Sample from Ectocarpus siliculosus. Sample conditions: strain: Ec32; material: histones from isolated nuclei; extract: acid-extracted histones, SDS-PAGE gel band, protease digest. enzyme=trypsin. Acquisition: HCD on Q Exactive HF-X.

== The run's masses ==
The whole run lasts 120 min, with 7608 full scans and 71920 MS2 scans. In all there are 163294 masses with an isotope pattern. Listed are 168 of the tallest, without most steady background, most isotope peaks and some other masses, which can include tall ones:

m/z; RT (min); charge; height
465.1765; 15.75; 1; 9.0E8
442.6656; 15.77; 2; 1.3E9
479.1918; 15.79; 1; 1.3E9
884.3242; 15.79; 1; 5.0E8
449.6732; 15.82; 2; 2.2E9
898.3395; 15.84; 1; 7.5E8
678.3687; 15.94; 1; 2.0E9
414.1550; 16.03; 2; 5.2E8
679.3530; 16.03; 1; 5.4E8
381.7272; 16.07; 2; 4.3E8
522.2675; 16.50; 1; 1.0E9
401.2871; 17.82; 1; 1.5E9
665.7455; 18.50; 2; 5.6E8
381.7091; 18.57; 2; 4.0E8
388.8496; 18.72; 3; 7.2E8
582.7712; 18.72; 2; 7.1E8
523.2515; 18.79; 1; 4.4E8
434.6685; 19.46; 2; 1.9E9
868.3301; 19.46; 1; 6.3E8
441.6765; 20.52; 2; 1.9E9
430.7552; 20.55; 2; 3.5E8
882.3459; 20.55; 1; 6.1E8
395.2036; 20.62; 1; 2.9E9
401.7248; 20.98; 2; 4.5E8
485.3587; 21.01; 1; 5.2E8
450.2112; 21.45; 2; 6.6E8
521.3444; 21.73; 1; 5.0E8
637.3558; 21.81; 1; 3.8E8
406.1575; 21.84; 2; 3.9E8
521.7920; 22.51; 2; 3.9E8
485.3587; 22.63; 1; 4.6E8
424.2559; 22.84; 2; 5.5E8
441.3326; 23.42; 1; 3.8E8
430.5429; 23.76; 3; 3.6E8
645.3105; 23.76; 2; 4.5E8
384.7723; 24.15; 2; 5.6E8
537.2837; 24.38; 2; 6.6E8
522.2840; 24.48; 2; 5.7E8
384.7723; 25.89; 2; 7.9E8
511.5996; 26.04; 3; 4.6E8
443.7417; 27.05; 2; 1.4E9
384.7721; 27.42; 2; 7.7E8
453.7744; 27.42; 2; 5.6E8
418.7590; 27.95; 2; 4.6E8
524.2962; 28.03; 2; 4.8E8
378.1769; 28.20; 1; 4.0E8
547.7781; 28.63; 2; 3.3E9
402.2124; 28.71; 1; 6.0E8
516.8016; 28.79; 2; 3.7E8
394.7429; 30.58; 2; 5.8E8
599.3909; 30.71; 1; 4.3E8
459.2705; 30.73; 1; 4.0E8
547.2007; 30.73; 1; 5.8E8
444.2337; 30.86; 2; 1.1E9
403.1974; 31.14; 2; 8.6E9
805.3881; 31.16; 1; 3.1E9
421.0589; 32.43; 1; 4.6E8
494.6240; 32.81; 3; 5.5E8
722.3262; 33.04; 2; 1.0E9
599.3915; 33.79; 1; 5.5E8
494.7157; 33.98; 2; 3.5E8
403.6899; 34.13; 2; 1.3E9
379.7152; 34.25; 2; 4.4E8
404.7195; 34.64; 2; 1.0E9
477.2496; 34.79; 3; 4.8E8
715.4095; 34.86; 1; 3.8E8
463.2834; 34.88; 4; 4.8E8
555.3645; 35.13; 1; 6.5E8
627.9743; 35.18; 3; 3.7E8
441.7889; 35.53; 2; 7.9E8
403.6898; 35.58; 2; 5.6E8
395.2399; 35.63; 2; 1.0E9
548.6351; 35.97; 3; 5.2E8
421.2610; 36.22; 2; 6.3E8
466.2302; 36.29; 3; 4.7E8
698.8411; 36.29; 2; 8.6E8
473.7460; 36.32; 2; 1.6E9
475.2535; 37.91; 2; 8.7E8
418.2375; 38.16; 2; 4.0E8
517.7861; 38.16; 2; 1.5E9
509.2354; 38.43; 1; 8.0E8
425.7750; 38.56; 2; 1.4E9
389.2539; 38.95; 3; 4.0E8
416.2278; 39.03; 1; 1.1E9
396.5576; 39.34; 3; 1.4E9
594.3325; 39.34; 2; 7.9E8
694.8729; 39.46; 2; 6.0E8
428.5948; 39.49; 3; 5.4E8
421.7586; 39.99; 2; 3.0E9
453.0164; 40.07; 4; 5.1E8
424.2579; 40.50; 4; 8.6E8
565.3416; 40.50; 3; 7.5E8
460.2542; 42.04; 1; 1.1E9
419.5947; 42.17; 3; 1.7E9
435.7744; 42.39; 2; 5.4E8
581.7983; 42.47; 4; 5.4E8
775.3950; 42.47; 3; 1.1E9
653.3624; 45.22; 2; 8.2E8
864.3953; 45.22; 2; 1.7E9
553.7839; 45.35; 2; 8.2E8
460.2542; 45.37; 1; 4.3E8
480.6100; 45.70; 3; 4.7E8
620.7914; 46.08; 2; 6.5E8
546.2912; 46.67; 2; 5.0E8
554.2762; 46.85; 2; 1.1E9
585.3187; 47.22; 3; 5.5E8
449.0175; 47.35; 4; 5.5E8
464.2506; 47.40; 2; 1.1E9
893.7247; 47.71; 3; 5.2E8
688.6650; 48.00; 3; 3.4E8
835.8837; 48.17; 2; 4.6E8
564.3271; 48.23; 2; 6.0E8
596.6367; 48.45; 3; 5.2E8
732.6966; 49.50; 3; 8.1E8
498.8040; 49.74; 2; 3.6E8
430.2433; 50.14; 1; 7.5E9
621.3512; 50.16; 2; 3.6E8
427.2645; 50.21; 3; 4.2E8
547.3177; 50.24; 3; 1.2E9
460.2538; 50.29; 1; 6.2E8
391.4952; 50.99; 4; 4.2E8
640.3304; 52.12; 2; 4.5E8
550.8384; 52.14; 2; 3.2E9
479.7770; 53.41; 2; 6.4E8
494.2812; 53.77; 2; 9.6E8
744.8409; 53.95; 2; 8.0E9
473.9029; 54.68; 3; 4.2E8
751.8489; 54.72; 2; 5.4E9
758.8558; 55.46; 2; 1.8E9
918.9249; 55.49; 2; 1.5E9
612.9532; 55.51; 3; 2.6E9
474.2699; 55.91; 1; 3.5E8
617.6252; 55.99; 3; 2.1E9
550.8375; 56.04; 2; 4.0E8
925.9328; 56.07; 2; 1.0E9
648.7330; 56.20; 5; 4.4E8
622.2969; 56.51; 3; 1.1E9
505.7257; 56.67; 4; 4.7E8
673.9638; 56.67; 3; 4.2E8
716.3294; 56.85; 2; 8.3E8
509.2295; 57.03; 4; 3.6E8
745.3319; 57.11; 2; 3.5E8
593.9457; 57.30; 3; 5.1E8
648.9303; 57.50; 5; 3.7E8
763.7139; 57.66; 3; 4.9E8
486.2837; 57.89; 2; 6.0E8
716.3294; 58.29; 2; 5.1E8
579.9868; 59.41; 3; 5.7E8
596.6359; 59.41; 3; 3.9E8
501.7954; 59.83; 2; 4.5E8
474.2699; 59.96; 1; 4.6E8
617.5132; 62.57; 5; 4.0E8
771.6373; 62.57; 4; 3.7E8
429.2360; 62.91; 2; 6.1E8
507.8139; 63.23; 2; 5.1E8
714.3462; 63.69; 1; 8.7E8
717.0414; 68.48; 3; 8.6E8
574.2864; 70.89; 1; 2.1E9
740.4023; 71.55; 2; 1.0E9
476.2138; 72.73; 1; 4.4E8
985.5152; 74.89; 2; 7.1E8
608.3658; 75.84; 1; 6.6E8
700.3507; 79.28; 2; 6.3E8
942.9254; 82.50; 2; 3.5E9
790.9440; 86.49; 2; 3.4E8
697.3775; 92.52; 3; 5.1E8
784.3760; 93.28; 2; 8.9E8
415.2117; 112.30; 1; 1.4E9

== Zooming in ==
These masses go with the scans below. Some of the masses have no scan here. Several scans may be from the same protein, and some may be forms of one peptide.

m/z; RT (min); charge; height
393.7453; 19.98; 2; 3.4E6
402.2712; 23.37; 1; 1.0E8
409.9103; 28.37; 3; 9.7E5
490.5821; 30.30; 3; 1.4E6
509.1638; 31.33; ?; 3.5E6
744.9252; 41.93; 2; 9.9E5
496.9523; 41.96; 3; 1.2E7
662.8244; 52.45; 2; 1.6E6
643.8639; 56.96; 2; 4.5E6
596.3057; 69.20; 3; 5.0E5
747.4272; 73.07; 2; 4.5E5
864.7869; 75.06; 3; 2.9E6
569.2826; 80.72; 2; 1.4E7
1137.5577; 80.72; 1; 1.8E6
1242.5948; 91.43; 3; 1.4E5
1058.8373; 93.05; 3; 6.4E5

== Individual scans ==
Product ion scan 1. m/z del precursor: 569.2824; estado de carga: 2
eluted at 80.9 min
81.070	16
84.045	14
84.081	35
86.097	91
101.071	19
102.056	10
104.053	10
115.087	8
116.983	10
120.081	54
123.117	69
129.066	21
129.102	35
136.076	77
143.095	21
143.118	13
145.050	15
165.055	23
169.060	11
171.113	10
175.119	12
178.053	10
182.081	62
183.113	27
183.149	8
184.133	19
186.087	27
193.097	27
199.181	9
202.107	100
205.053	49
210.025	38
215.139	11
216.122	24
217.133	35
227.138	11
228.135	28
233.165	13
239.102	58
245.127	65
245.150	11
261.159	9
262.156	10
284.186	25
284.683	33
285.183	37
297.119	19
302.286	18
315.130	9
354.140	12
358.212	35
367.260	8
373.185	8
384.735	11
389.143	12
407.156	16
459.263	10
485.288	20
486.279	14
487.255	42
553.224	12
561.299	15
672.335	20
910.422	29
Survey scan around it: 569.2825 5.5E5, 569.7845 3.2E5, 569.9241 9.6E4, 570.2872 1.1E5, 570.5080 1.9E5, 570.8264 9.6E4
Peptide matches:
1. GAVPFLEGQGY 0.99
Peak labels:
81.070	16 unassigned
84.045	14 immonium E-H2O
84.081	35 unassigned
86.097	91 immonium L/I
101.071	19 a2
102.056	10 immonium E
104.053	10 unassigned
115.087	8 unassigned
116.983	10 unassigned
120.081	54 immonium F
123.117	69 unassigned
129.066	21 b2
129.102	35 unassigned
136.076	77 immonium Y
143.095	21 unassigned
143.118	13 unassigned
145.050	15 unassigned
165.055	23 unassigned
169.060	11 unassigned
171.113	10 unassigned
175.119	12 unassigned
178.053	10 unassigned
182.081	62 y1
183.113	27 unassigned
183.149	8 unassigned
184.133	19 unassigned
186.087	27 unassigned
193.097	27 unassigned
199.181	9 unassigned
202.107	100 unassigned
205.053	49 unassigned
210.025	38 unassigned
215.139	11 unassigned
216.122	24 unassigned
217.133	35 unassigned
227.138	11 unassigned
228.135	28 b3
233.165	13 unassigned
239.102	58 y2
245.127	65 unassigned
245.150	11 unassigned
261.159	9 unassigned
262.156	10 unassigned
284.186	25 unassigned
284.683	33 unassigned
285.183	37 unassigned
297.119	19 int(EGQ-H2O)
302.286	18 unassigned
315.130	9 int(EGQ)
354.140	12 unassigned
358.212	35 int(PFL)
367.260	8 unassigned
373.185	8 unassigned
384.735	11 unassigned
389.143	12 unassigned
407.156	16 y4-NH3
459.263	10 unassigned
485.288	20 unassigned
486.279	14 unassigned
487.255	42 int(PFLE)
553.224	12 y5
561.299	15 unassigned
672.335	20 int(PFLEGQ)
910.422	29 y8

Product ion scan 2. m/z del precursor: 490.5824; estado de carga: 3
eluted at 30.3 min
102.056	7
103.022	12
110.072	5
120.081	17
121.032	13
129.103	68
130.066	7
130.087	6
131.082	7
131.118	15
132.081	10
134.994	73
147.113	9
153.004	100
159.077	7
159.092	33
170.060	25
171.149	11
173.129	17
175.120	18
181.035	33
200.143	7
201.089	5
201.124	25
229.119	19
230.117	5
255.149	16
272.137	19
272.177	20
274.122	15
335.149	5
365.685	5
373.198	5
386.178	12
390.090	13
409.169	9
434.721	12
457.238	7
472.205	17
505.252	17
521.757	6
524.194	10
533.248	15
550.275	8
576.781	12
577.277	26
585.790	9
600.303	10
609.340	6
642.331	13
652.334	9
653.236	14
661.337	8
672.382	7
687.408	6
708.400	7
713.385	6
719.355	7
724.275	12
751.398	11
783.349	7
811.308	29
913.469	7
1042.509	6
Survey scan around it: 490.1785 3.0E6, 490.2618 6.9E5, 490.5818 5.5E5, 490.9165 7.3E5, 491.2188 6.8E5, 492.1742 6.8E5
Peptide matches:
1. WLQEAEIKHC[Carbamidomethyl]R 0.99
Peak labels:
102.056	7 immonium E
103.022	12 unassigned
110.072	5 immonium H
120.081	17 unassigned
121.032	13 unassigned
129.103	68 unassigned
130.066	7 unassigned
130.087	6 unassigned
131.082	7 unassigned
131.118	15 unassigned
132.081	10 unassigned
134.994	73 unassigned
147.113	9 unassigned
153.004	100 unassigned
159.077	7 unassigned
159.092	33 immonium W
170.060	25 unassigned
171.149	11 unassigned
173.129	17 unassigned
175.120	18 y1
181.035	33 unassigned
200.143	7 unassigned
201.089	5 unassigned
201.124	25 unassigned
229.119	19 unassigned
230.117	5 unassigned
255.149	16 unassigned
272.137	19 unassigned
272.177	20 a2
274.122	15 unassigned
335.149	5 y2
365.685	5 unassigned
373.198	5 unassigned
386.178	12 unassigned
390.090	13 unassigned
409.169	9 unassigned
434.721	12 unassigned
457.238	7 y7 2+
472.205	17 y3
505.252	17 unassigned
521.757	6 y8 2+
524.194	10 unassigned
533.248	15 unassigned
550.275	8 unassigned
576.781	12 y9-H2O 2+
577.277	26 y9-NH3 2+
585.790	9 y9 2+
600.303	10 y4
609.340	6 unassigned
642.331	13 y10 2+
652.334	9 unassigned
653.236	14 unassigned
661.337	8 unassigned
672.382	7 unassigned
687.408	6 unassigned
708.400	7 unassigned
713.385	6 y5
719.355	7 unassigned
724.275	12 unassigned
751.398	11 unassigned
783.349	7 unassigned
811.308	29 unassigned
913.469	7 y7
1042.509	6 y8

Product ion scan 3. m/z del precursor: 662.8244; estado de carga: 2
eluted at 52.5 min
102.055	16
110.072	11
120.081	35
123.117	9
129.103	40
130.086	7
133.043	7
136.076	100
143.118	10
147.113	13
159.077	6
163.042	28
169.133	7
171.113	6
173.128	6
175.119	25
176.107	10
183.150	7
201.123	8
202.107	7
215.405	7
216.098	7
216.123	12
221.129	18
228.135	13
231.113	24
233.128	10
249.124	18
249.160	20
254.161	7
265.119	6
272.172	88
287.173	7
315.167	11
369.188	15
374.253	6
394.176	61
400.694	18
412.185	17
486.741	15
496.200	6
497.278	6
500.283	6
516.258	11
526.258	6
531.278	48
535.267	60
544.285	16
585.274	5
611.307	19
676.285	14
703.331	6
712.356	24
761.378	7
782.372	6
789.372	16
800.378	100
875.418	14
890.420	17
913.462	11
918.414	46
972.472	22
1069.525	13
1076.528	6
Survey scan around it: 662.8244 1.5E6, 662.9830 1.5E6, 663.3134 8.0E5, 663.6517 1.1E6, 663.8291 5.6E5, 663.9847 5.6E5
Peptide matches:
1. FTYIPGDPEGTK 0.99
Peak labels:
102.055	16 immonium E
110.072	11 unassigned
120.081	35 immonium F
123.117	9 unassigned
129.103	40 y1-H2O
130.086	7 y1-NH3
133.043	7 unassigned
136.076	100 immonium Y
143.118	10 unassigned
147.113	13 y1
159.077	6 int(GT)
163.042	28 unassigned
169.133	7 unassigned
171.113	6 unassigned
173.128	6 unassigned
175.119	25 unassigned
176.107	10 unassigned
183.150	7 unassigned
201.123	8 unassigned
202.107	7 unassigned
215.405	7 unassigned
216.098	7 unassigned
216.123	12 unassigned
221.129	18 a2
228.135	13 unassigned
231.113	24 b2-H2O
233.128	10 unassigned
249.124	18 b2
249.160	20 unassigned
254.161	7 unassigned
265.119	6 int(TY)
272.172	88 unassigned
287.173	7 y3-H2O
315.167	11 unassigned
369.188	15 unassigned
374.253	6 unassigned
394.176	61 b3-H2O
400.694	18 y8 2+
412.185	17 b3
486.741	15 unassigned
496.200	6 unassigned
497.278	6 unassigned
500.283	6 unassigned
516.258	11 unassigned
526.258	6 unassigned
531.278	48 y5
535.267	60 unassigned
544.285	16 unassigned
585.274	5 unassigned
611.307	19 unassigned
676.285	14 unassigned
703.331	6 y7
712.356	24 unassigned
761.378	7 unassigned
782.372	6 y8-H2O
789.372	16 unassigned
800.378	100 y8
875.418	14 unassigned
890.420	17 unassigned
913.462	11 y9
918.414	46 unassigned
972.472	22 unassigned
1069.525	13 unassigned
1076.528	6 y10

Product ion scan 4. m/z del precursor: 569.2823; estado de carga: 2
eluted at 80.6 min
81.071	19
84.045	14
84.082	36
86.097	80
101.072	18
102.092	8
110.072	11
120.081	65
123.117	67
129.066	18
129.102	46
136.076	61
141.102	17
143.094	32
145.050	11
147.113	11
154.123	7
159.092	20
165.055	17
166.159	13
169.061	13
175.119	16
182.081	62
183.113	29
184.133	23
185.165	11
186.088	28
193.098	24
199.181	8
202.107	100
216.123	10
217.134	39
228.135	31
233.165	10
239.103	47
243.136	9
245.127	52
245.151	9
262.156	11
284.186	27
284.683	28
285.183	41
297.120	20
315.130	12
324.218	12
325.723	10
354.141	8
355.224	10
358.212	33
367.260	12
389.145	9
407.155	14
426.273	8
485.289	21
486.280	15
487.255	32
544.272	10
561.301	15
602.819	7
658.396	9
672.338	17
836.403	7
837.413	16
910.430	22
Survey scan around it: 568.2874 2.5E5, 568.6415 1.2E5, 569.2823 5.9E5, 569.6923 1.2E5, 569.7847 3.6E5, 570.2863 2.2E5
The same precursor as scan 1 and at about the same time. The peaks in common include that scan's b2, b3, y1, y2 and y8.
Peptide matches:
1. GAVPFLEGQGY 0.90
Peak labels:
81.071	19 unassigned
84.045	14 immonium E-H2O
84.082	36 unassigned
86.097	80 immonium L/I
101.072	18 a2
102.092	8 unassigned
110.072	11 unassigned
120.081	65 immonium F
123.117	67 unassigned
129.066	18 b2
129.102	46 unassigned
136.076	61 immonium Y
141.102	17 unassigned
143.094	32 unassigned
145.050	11 unassigned
147.113	11 unassigned
154.123	7 unassigned
159.092	20 unassigned
165.055	17 unassigned
166.159	13 unassigned
169.061	13 unassigned
175.119	16 unassigned
182.081	62 y1
183.113	29 unassigned
184.133	23 unassigned
185.165	11 unassigned
186.088	28 unassigned
193.098	24 unassigned
199.181	8 unassigned
202.107	100 unassigned
216.123	10 unassigned
217.134	39 unassigned
228.135	31 b3
233.165	10 unassigned
239.103	47 y2
243.136	9 unassigned
245.127	52 unassigned
245.151	9 unassigned
262.156	11 unassigned
284.186	27 unassigned
284.683	28 unassigned
285.183	41 unassigned
297.120	20 int(EGQ-H2O)
315.130	12 int(EGQ)
324.218	12 unassigned
325.723	10 unassigned
354.141	8 unassigned
355.224	10 unassigned
358.212	33 int(PFL)
367.260	12 unassigned
389.145	9 unassigned
407.155	14 y4-NH3
426.273	8 unassigned
485.289	21 unassigned
486.280	15 unassigned
487.255	32 int(PFLE)
544.272	10 unassigned
561.301	15 unassigned
602.819	7 unassigned
658.396	9 unassigned
672.338	17 int(PFLEGQ)
836.403	7 unassigned
837.413	16 unassigned
910.430	22 y8

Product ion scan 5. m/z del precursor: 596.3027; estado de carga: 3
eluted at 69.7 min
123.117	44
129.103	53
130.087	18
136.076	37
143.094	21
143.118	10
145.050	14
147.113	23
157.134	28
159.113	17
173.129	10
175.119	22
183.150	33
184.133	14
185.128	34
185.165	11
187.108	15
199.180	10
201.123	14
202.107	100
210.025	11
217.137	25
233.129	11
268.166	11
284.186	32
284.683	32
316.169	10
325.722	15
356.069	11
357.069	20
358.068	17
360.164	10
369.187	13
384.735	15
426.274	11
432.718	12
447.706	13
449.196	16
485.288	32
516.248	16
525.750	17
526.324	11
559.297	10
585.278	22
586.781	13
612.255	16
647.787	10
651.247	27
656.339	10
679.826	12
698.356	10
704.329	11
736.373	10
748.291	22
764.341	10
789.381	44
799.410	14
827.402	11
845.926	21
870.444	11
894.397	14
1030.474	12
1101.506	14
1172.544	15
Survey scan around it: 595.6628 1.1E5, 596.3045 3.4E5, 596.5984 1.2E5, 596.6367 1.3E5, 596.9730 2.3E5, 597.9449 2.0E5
Peptide matches:
1. LAMISVAAC[Carbamidomethyl]ASEHWIK 0.99
Peak labels:
123.117	44 unassigned
129.103	53 y1-H2O
130.087	18 y1-NH3
136.076	37 unassigned
143.094	21 unassigned
143.118	10 unassigned
145.050	14 unassigned
147.113	23 y1
157.134	28 a2
159.113	17 unassigned
173.129	10 unassigned
175.119	22 unassigned
183.150	33 unassigned
184.133	14 unassigned
185.128	34 b2
185.165	11 unassigned
187.108	15 unassigned
199.180	10 unassigned
201.123	14 unassigned
202.107	100 unassigned
210.025	11 unassigned
217.137	25 unassigned
233.129	11 unassigned
268.166	11 unassigned
284.186	32 unassigned
284.683	32 unassigned
316.169	10 b3
325.722	15 unassigned
356.069	11 unassigned
357.069	20 unassigned
358.068	17 unassigned
360.164	10 unassigned
369.187	13 unassigned
384.735	15 unassigned
426.274	11 unassigned
432.718	12 unassigned
447.706	13 unassigned
449.196	16 unassigned
485.288	32 unassigned
516.248	16 unassigned
525.750	17 unassigned
526.324	11 unassigned
559.297	10 unassigned
585.278	22 unassigned
586.781	13 y10 2+
612.255	16 unassigned
647.787	10 unassigned
651.247	27 unassigned
656.339	10 unassigned
679.826	12 y12 2+
698.356	10 unassigned
704.329	11 unassigned
736.373	10 y13 2+
748.291	22 unassigned
764.341	10 unassigned
789.381	44 unassigned
799.410	14 y6
827.402	11 unassigned
845.926	21 unassigned
870.444	11 y7
894.397	14 unassigned
1030.474	12 y8
1101.506	14 y9
1172.544	15 y10

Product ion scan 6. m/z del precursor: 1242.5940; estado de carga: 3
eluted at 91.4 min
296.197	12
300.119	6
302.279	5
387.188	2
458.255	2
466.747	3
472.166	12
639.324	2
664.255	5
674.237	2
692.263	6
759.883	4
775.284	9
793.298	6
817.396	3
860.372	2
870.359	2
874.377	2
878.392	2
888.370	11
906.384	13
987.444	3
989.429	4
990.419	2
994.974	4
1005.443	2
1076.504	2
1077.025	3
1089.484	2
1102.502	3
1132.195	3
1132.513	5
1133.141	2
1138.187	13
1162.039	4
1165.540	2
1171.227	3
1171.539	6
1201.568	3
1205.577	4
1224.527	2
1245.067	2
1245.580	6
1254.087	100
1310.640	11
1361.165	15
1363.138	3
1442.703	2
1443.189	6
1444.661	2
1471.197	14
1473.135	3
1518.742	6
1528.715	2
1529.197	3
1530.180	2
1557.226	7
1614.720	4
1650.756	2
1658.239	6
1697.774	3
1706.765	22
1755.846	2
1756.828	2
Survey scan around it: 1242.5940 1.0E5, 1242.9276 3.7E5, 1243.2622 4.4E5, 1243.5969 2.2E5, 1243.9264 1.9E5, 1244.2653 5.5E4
Peptide matches:
1. ITVPSDGDGYTIPSGNYGGGALDEIC[Carbamidomethyl]AIGFRNPWR 0.99
Peak labels:
296.197	12 b3-H2O
300.119	6 int(PSD)
302.279	5 unassigned
387.188	2 unassigned
458.255	2 y3
466.747	3 y7 2+
472.166	12 int(PSDGD)
639.324	2 unassigned
664.255	5 unassigned
674.237	2 unassigned
692.263	6 unassigned
759.883	4 y12 2+
775.284	9 unassigned
793.298	6 unassigned
817.396	3 y13 2+
860.372	2 unassigned
870.359	2 unassigned
874.377	2 unassigned
878.392	2 unassigned
888.370	11 unassigned
906.384	13 unassigned
987.444	3 b10-H2O
989.429	4 unassigned
990.419	2 unassigned
994.974	4 y18 2+
1005.443	2 b10
1076.504	2 y19 2+
1077.025	3 unassigned
1089.484	2 unassigned
1102.502	3 unassigned
1132.195	3 unassigned
1132.513	5 unassigned
1133.141	2 unassigned
1138.187	13 y32 3+
1162.039	4 y21 2+
1165.540	2 unassigned
1171.227	3 unassigned
1171.539	6 unassigned
1201.568	3 b12-H2O
1205.577	4 y22 2+
1224.527	2 unassigned
1245.067	2 unassigned
1245.580	6 y23-NH3 2+
1254.087	100 y23 2+
1310.640	11 y24 2+
1361.165	15 y25 2+
1363.138	3 unassigned
1442.703	2 y26 2+
1443.189	6 unassigned
1444.661	2 unassigned
1471.197	14 y27 2+
1473.135	3 unassigned
1518.742	6 y12
1528.715	2 y28 2+
1529.197	3 unassigned
1530.180	2 unassigned
1557.226	7 y29 2+
1614.720	4 y30 2+
1650.756	2 unassigned
1658.239	6 y31 2+
1697.774	3 y32-H2O 2+
1706.765	22 y32 2+
1755.846	2 unassigned
1756.828	2 unassigned

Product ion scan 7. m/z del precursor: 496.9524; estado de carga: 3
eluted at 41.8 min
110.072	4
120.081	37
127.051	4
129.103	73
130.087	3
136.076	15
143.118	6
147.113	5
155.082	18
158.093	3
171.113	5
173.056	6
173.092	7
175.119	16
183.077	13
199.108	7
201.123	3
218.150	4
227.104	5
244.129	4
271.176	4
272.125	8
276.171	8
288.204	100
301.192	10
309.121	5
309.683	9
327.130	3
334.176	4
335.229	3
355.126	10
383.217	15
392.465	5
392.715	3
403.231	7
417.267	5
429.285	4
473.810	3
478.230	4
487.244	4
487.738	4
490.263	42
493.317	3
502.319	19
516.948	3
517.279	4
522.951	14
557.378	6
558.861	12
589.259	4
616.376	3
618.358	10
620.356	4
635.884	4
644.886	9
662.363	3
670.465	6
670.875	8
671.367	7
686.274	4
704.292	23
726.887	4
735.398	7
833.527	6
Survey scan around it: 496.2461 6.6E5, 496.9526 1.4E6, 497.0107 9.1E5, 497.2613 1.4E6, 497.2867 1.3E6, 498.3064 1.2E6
Peptide matches:
1. EAGDLGLYLKKPGK 0.99
Peak labels:
110.072	4 unassigned
120.081	37 unassigned
127.051	4 unassigned
129.103	73 y1-H2O
130.087	3 y1-NH3
136.076	15 immonium Y
143.118	6 unassigned
147.113	5 y1
155.082	18 unassigned
158.093	3 unassigned
171.113	5 unassigned
173.056	6 unassigned
173.092	7 a2
175.119	16 unassigned
183.077	13 b2-H2O
199.108	7 unassigned
201.123	3 unassigned
218.150	4 unassigned
227.104	5 unassigned
244.129	4 unassigned
271.176	4 unassigned
272.125	8 unassigned
276.171	8 unassigned
288.204	100 unassigned
301.192	10 y3
309.121	5 unassigned
309.683	9 unassigned
327.130	3 unassigned
334.176	4 int(GLY)
335.229	3 unassigned
355.126	10 b4-H2O
383.217	15 unassigned
392.465	5 unassigned
392.715	3 unassigned
403.231	7 unassigned
417.267	5 y7 2+
429.285	4 y4
473.810	3 y8 2+
478.230	4 unassigned
487.244	4 unassigned
487.738	4 unassigned
490.263	42 unassigned
493.317	3 unassigned
502.319	19 y9 2+
516.948	3 unassigned
517.279	4 unassigned
522.951	14 unassigned
557.378	6 y5
558.861	12 y10 2+
589.259	4 unassigned
616.376	3 y11 2+
618.358	10 unassigned
620.356	4 unassigned
635.884	4 y12-H2O 2+
644.886	9 y12 2+
662.363	3 unassigned
670.465	6 y6
670.875	8 unassigned
671.367	7 unassigned
686.274	4 unassigned
704.292	23 unassigned
726.887	4 unassigned
735.398	7 unassigned
833.527	6 y7

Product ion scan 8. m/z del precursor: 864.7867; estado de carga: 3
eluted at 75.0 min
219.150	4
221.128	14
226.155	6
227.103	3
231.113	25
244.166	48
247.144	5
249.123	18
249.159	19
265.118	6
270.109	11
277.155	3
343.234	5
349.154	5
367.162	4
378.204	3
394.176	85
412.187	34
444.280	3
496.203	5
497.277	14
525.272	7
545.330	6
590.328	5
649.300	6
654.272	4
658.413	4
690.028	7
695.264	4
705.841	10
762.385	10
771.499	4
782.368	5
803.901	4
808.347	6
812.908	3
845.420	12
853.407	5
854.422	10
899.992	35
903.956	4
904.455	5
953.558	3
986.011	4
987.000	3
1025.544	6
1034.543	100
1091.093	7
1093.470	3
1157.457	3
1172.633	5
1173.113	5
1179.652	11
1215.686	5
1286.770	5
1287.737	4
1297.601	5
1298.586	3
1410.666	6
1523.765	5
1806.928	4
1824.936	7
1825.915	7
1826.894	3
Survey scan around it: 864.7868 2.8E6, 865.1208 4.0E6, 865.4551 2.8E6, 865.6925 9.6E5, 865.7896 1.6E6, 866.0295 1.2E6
Relative to scan 3, this peptide measures about 1267.70 Da heavier. Recurring here: that scan's b2 and b3. Moved by the same mass, divided by the ion's charge: scan 3's y8 2+ to 1034.54 (y20 2+ here).
Peptide matches:
1. FTYIPGDPEGTKASEEVLLTTVPK 0.99
Peak labels:
219.150	4 unassigned
221.128	14 a2
226.155	6 y2-H2O
227.103	3 int(PE)
231.113	25 b2-H2O
244.166	48 y2
247.144	5 unassigned
249.123	18 b2
249.159	19 int(YI-CO)
265.118	6 int(TY)
270.109	11 int(PGD)
277.155	3 int(YI)
343.234	5 y3
349.154	5 unassigned
367.162	4 int(PGDP)
378.204	3 int(TYI)
394.176	85 b3-H2O
412.187	34 b3
444.280	3 y4
496.203	5 int(PGDPE)
497.277	14 a4
525.272	7 b4
545.330	6 y5
590.328	5 unassigned
649.300	6 unassigned
654.272	4 unassigned
658.413	4 y6
690.028	7 unassigned
695.264	4 unassigned
705.841	10 unassigned
762.385	10 unassigned
771.499	4 y7
782.368	5 unassigned
803.901	4 unassigned
808.347	6 unassigned
812.908	3 unassigned
845.420	12 unassigned
853.407	5 unassigned
854.422	10 unassigned
899.992	35 y17 2+
903.956	4 unassigned
904.455	5 unassigned
953.558	3 unassigned
986.011	4 y19 2+
987.000	3 unassigned
1025.544	6 y20-H2O 2+
1034.543	100 y20 2+
1091.093	7 y21 2+
1093.470	3 unassigned
1157.457	3 unassigned
1172.633	5 unassigned
1173.113	5 unassigned
1179.652	11 unassigned
1215.686	5 y11
1286.770	5 unassigned
1287.737	4 unassigned
1297.601	5 unassigned
1298.586	3 unassigned
1410.666	6 unassigned
1523.765	5 unassigned
1806.928	4 unassigned
1824.936	7 unassigned
1825.915	7 unassigned
1826.894	3 unassigned

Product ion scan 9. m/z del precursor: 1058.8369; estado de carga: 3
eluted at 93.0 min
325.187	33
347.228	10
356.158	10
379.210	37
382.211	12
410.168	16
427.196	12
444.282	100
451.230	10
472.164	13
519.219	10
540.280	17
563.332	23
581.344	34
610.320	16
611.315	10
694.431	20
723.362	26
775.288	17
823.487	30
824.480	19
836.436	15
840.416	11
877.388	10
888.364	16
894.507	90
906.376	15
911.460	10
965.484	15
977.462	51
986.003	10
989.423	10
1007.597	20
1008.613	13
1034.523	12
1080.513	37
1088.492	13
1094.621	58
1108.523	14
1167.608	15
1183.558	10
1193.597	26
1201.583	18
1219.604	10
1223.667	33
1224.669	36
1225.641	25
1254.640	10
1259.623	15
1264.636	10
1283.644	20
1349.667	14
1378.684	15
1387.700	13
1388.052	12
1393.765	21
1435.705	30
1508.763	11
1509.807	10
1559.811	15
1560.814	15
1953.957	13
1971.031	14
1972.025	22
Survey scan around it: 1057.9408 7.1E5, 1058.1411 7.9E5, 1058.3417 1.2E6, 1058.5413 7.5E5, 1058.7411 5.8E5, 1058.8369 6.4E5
Peptide matches:
1. ITVPSDGDGYTIPSGNYGGGALDEIC[Carbamidomethyl]AIGFR as its M+2 isotope 0.90
Peak labels:
325.187	33 unassigned
347.228	10 unassigned
356.158	10 int(PSGN)
379.210	37 y3
382.211	12 unassigned
410.168	16 unassigned
427.196	12 unassigned
444.282	100 unassigned
451.230	10 unassigned
472.164	13 unassigned
519.219	10 int(PSGNY)
540.280	17 unassigned
563.332	23 y5
581.344	34 unassigned
610.320	16 unassigned
611.315	10 unassigned
694.431	20 unassigned
723.362	26 y6
775.288	17 unassigned
823.487	30 unassigned
824.480	19 unassigned
836.436	15 y7
840.416	11 unassigned
877.388	10 unassigned
888.364	16 unassigned
894.507	90 unassigned
906.376	15 unassigned
911.460	10 unassigned
965.484	15 y8
977.462	51 y19 2+
986.003	10 unassigned
989.423	10 unassigned
1007.597	20 unassigned
1008.613	13 unassigned
1034.523	12 unassigned
1080.513	37 y9
1088.492	13 b11-H2O
1094.621	58 unassigned
1108.523	14 unassigned
1167.608	15 unassigned
1183.558	10 unassigned
1193.597	26 y10
1201.583	18 b12-H2O
1219.604	10 unassigned
1223.667	33 unassigned
1224.669	36 unassigned
1225.641	25 unassigned
1254.640	10 unassigned
1259.623	15 unassigned
1264.636	10 y11
1283.644	20 unassigned
1349.667	14 unassigned
1378.684	15 y13
1387.700	13 unassigned
1388.052	12 unassigned
1393.765	21 unassigned
1435.705	30 y14
1508.763	11 unassigned
1509.807	10 unassigned
1559.811	15 unassigned
1560.814	15 unassigned
1953.957	13 unassigned
1971.031	14 unassigned
1972.025	22 unassigned

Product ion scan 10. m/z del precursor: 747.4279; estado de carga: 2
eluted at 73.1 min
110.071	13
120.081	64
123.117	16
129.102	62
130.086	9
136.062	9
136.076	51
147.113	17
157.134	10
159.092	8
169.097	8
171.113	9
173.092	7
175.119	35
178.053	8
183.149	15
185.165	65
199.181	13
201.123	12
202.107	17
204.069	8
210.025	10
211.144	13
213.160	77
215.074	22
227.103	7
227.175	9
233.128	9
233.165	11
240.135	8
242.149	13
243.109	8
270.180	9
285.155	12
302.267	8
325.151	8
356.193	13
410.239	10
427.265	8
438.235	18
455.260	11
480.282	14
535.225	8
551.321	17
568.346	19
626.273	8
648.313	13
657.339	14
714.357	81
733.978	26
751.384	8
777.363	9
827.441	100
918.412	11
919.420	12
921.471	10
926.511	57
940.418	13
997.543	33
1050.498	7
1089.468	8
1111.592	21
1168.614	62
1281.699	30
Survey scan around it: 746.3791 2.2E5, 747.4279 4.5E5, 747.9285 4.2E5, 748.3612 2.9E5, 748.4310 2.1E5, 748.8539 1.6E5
Peptide matches:
1. VLLGNAVIGGYVYR 0.99
Peak labels:
110.071	13 unassigned
120.081	64 unassigned
123.117	16 unassigned
129.102	62 unassigned
130.086	9 unassigned
136.062	9 unassigned
136.076	51 immonium Y
147.113	17 unassigned
157.134	10 unassigned
159.092	8 unassigned
169.097	8 unassigned
171.113	9 int(LG)
173.092	7 unassigned
175.119	35 y1
178.053	8 unassigned
183.149	15 unassigned
185.165	65 a2
199.181	13 int(LL-CO)
201.123	12 unassigned
202.107	17 unassigned
204.069	8 unassigned
210.025	10 unassigned
211.144	13 unassigned
213.160	77 b2
215.074	22 unassigned
227.103	7 unassigned
227.175	9 int(LL)
233.128	9 unassigned
233.165	11 unassigned
240.135	8 unassigned
242.149	13 unassigned
243.109	8 int(GNA)
270.180	9 int(VIG)
285.155	12 int(LGN)
302.267	8 unassigned
325.151	8 unassigned
356.193	13 int(LGNA)
410.239	10 unassigned
427.265	8 unassigned
438.235	18 unassigned
455.260	11 unassigned
480.282	14 b5-NH3
535.225	8 unassigned
551.321	17 b6-NH3
568.346	19 b6
626.273	8 unassigned
648.313	13 unassigned
657.339	14 y5
714.357	81 y6
733.978	26 unassigned
751.384	8 unassigned
777.363	9 unassigned
827.441	100 y7
918.412	11 unassigned
919.420	12 unassigned
921.471	10 unassigned
926.511	57 y8
940.418	13 unassigned
997.543	33 y9
1050.498	7 unassigned
1089.468	8 unassigned
1111.592	21 y10
1168.614	62 y11
1281.699	30 y12

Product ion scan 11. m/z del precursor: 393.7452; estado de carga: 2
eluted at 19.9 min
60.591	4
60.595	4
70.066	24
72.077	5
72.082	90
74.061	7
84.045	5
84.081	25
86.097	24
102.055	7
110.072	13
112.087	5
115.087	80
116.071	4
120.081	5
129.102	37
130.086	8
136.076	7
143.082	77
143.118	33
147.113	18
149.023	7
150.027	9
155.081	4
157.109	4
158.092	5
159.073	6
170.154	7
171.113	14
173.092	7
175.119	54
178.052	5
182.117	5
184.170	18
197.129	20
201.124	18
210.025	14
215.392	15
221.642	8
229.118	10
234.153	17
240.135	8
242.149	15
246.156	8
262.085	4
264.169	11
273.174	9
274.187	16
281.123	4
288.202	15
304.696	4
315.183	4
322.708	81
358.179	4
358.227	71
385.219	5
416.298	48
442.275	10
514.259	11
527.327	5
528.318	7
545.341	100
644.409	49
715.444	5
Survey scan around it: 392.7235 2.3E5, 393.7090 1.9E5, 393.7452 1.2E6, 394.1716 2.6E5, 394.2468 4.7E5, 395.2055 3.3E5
Peptide matches:
1. AAVEKLR 0.98
Peak labels:
60.591	4 unassigned
60.595	4 unassigned
70.066	24 unassigned
72.077	5 unassigned
72.082	90 immonium V
74.061	7 unassigned
84.045	5 immonium E-H2O
84.081	25 immonium K-NH3
86.097	24 immonium L/I
102.055	7 immonium E
110.072	13 unassigned
112.087	5 immonium R-NH3
115.087	80 a2
116.071	4 unassigned
120.081	5 unassigned
129.102	37 unassigned
130.086	8 unassigned
136.076	7 unassigned
143.082	77 b2
143.118	33 int(AV-CO)
147.113	18 unassigned
149.023	7 unassigned
150.027	9 unassigned
155.081	4 unassigned
157.109	4 y1-H2O
158.092	5 y1-NH3
159.073	6 unassigned
170.154	7 unassigned
171.113	14 int(AV)
173.092	7 unassigned
175.119	54 y1
178.052	5 unassigned
182.117	5 unassigned
184.170	18 unassigned
197.129	20 unassigned
201.124	18 int(VE-CO)
210.025	14 unassigned
215.392	15 unassigned
221.642	8 unassigned
229.118	10 int(VE)
234.153	17 unassigned
240.135	8 unassigned
242.149	15 b3
246.156	8 unassigned
262.085	4 unassigned
264.169	11 y4-H2O 2+
273.174	9 y4 2+
274.187	16 unassigned
281.123	4 unassigned
288.202	15 y2
304.696	4 unassigned
315.183	4 unassigned
322.708	81 y5 2+
358.179	4 unassigned
358.227	71 y6 2+
385.219	5 unassigned
416.298	48 y3
442.275	10 unassigned
514.259	11 unassigned
527.327	5 y4-H2O
528.318	7 y4-NH3
545.341	100 y4
644.409	49 y5
715.444	5 y6

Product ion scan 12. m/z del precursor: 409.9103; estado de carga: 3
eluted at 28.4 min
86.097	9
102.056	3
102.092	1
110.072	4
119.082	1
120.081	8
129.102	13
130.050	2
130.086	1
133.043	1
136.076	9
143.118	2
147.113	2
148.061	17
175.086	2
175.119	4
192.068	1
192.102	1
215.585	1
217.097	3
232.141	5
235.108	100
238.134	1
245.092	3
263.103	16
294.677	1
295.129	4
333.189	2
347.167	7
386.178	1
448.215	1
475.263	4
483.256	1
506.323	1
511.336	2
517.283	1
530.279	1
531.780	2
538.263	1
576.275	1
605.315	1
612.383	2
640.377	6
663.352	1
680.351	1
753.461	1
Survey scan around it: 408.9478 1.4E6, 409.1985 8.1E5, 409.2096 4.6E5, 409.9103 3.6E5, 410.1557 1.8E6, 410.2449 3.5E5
Peptide matches:
1. LRLQELKN[Deamidated]GR 0.99
Peak labels:
86.097	9 immonium L/I
102.056	3 immonium E
102.092	1 unassigned
110.072	4 unassigned
119.082	1 unassigned
120.081	8 unassigned
129.102	13 unassigned
130.050	2 unassigned
130.086	1 unassigned
133.043	1 unassigned
136.076	9 unassigned
143.118	2 unassigned
147.113	2 unassigned
148.061	17 unassigned
175.086	2 unassigned
175.119	4 y1
192.068	1 unassigned
192.102	1 unassigned
215.585	1 unassigned
217.097	3 unassigned
232.141	5 y2
235.108	100 unassigned
238.134	1 y4 2+
245.092	3 unassigned
263.103	16 unassigned
294.677	1 y5 2+
295.129	4 unassigned
333.189	2 unassigned
347.167	7 y3
386.178	1 unassigned
448.215	1 unassigned
475.263	4 y4
483.256	1 unassigned
506.323	1 unassigned
511.336	2 b4
517.283	1 unassigned
530.279	1 unassigned
531.780	2 unassigned
538.263	1 unassigned
576.275	1 unassigned
605.315	1 unassigned
612.383	2 a5
640.377	6 b5
663.352	1 unassigned
680.351	1 unassigned
753.461	1 b6

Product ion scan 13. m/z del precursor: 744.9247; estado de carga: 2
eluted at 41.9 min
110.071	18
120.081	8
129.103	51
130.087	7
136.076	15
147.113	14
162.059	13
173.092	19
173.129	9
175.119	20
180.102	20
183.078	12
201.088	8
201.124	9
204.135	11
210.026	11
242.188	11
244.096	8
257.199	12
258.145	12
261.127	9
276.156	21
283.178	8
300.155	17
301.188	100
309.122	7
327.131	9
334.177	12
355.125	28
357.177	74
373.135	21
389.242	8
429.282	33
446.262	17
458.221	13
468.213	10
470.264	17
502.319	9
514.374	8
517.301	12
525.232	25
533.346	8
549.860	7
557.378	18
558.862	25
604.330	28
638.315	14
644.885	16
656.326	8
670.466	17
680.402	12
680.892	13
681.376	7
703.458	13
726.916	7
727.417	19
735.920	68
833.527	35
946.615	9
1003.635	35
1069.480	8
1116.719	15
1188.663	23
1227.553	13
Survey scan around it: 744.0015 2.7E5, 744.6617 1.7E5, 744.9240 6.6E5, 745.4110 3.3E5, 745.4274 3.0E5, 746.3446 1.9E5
The same neutral mass as scan 7, in a different charge state and at about the same time. Shared peaks include that scan's y3, y4, y5, y6, y7, y9 2+, y10 2+ and y12 2+.
Peptide matches:
1. EAGDLGLYLKKPGK 0.99
Peak labels:
110.071	18 unassigned
120.081	8 unassigned
129.103	51 y1-H2O
130.087	7 y1-NH3
136.076	15 immonium Y
147.113	14 y1
162.059	13 unassigned
173.092	19 a2
173.129	9 unassigned
175.119	20 unassigned
180.102	20 unassigned
183.078	12 b2-H2O
201.088	8 b2
201.124	9 unassigned
204.135	11 y2
210.026	11 unassigned
242.188	11 int(LK)
244.096	8 int(AGD)
257.199	12 int(KK)
258.145	12 unassigned
261.127	9 unassigned
276.156	21 unassigned
283.178	8 y3-H2O
300.155	17 unassigned
301.188	100 y3
309.122	7 unassigned
327.131	9 unassigned
334.177	12 int(GLY)
355.125	28 b4-H2O
357.177	74 int(AGDL)
373.135	21 b4
389.242	8 unassigned
429.282	33 y4
446.262	17 unassigned
458.221	13 unassigned
468.213	10 b5-H2O
470.264	17 unassigned
502.319	9 y9 2+
514.374	8 unassigned
517.301	12 unassigned
525.232	25 b6-H2O
533.346	8 int(YLKK)
549.860	7 unassigned
557.378	18 y5
558.862	25 y10 2+
604.330	28 unassigned
638.315	14 b7-H2O
644.885	16 y12 2+
656.326	8 b7
670.466	17 y6
680.402	12 y13 2+
680.892	13 unassigned
681.376	7 unassigned
703.458	13 unassigned
726.916	7 unassigned
727.417	19 unassigned
735.920	68 prec-H2O 2+
833.527	35 y7
946.615	9 y8
1003.635	35 y9
1069.480	8 unassigned
1116.719	15 y10
1188.663	23 b11
1227.553	13 unassigned

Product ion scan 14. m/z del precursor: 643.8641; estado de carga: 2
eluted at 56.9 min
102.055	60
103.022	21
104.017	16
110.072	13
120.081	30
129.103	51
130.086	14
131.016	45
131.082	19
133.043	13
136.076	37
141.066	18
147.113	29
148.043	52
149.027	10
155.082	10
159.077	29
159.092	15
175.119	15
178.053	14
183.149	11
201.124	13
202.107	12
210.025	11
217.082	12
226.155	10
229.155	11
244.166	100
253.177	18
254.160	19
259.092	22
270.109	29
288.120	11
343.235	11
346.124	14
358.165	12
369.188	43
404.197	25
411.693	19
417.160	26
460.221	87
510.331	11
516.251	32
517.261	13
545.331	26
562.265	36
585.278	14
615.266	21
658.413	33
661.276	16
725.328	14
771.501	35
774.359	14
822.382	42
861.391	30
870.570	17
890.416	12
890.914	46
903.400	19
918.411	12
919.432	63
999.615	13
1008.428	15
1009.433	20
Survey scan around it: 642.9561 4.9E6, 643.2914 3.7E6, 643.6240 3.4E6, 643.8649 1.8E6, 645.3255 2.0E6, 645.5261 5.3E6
Relative to scan 8, this peptide measures about 1305.62 Da lighter. Recurring here: scan 8's y2, y3, y5, y6 and y7.
Peptide matches:
1. ASEEVLLTTVPK 0.99
Peak labels:
102.055	60 immonium E
103.022	21 unassigned
104.017	16 unassigned
110.072	13 unassigned
120.081	30 unassigned
129.103	51 y1-H2O
130.086	14 y1-NH3
131.016	45 unassigned
131.082	19 a2
133.043	13 unassigned
136.076	37 unassigned
141.066	18 b2-H2O
147.113	29 y1
148.043	52 unassigned
149.027	10 unassigned
155.082	10 unassigned
159.077	29 b2
159.092	15 unassigned
175.119	15 unassigned
178.053	14 unassigned
183.149	11 unassigned
201.124	13 unassigned
202.107	12 unassigned
210.025	11 unassigned
217.082	12 unassigned
226.155	10 y2-H2O
229.155	11 unassigned
244.166	100 y2
253.177	18 unassigned
254.160	19 unassigned
259.092	22 unassigned
270.109	29 b3-H2O
288.120	11 b3
343.235	11 y3
346.124	14 int(SEE)
358.165	12 int(EEV)
369.188	43 unassigned
404.197	25 unassigned
411.693	19 unassigned
417.160	26 b4
460.221	87 unassigned
510.331	11 unassigned
516.251	32 unassigned
517.261	13 unassigned
545.331	26 y5
562.265	36 unassigned
585.278	14 unassigned
615.266	21 unassigned
658.413	33 y6
661.276	16 unassigned
725.328	14 unassigned
771.501	35 y7
774.359	14 unassigned
822.382	42 unassigned
861.391	30 unassigned
870.570	17 y8
890.416	12 unassigned
890.914	46 unassigned
903.400	19 unassigned
918.411	12 unassigned
919.432	63 unassigned
999.615	13 y9
1008.428	15 unassigned
1009.433	20 unassigned

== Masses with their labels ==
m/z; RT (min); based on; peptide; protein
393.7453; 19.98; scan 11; AAVEKLR; LHCP8
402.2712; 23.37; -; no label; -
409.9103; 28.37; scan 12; LRLQELKN[Deamidated]GR; LHCP8
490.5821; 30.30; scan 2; WLQEAEIKHC[Carbamidomethyl]R; LHCP8
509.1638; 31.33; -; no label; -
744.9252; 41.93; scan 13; EAGDLGLYLKKPGK; LHCP8
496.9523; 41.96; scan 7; EAGDLGLYLKKPGK; LHCP8
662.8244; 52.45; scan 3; FTYIPGDPEGTK; Glucose sorbosone dehydrogenase (D7G4P3)
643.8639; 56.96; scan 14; ASEEVLLTTVPK; Glucose sorbosone dehydrogenase (D7G4P3)
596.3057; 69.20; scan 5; LAMISVAAC[Carbamidomethyl]ASEHWIK; LHCP8
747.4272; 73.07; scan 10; VLLGNAVIGGYVYR; Glucose sorbosone dehydrogenase (D7G4P3)
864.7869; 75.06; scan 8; FTYIPGDPEGTKASEEVLLTTVPK; Glucose sorbosone dehydrogenase (D7G4P3)
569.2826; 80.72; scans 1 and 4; GAVPFLEGQGY; LHCP8
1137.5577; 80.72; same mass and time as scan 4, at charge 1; GAVPFLEGQGY; LHCP8
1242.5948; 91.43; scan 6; ITVPSDGDGYTIPSGNYGGGALDEIC[Carbamidomethyl]AIGFRNPWR; Glucose sorbosone dehydrogenase (D7G4P3)
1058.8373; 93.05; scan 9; ITVPSDGDGYTIPSGNYGGGALDEIC[Carbamidomethyl]AIGFR as its M+2 isotope; Glucose sorbosone dehydrogenase (D7G4P3)

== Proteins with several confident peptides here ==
- Scans 1, 2, 4, 5, 7, 11, 12 and 13: 6 peptides of Light harvesting complex protein (LHCP8, D7G0D5). These scans cover residues 81-91 and 161-216 of its 216 residues.
- Scans 3, 6, 8, 9, 10 and 14: 6 peptides of Glucose sorbosone dehydrogenase (Esi_0576_0011, D7G4P3). These scans cover residues 271-294, 349-383 and 477-490 of its 688 residues.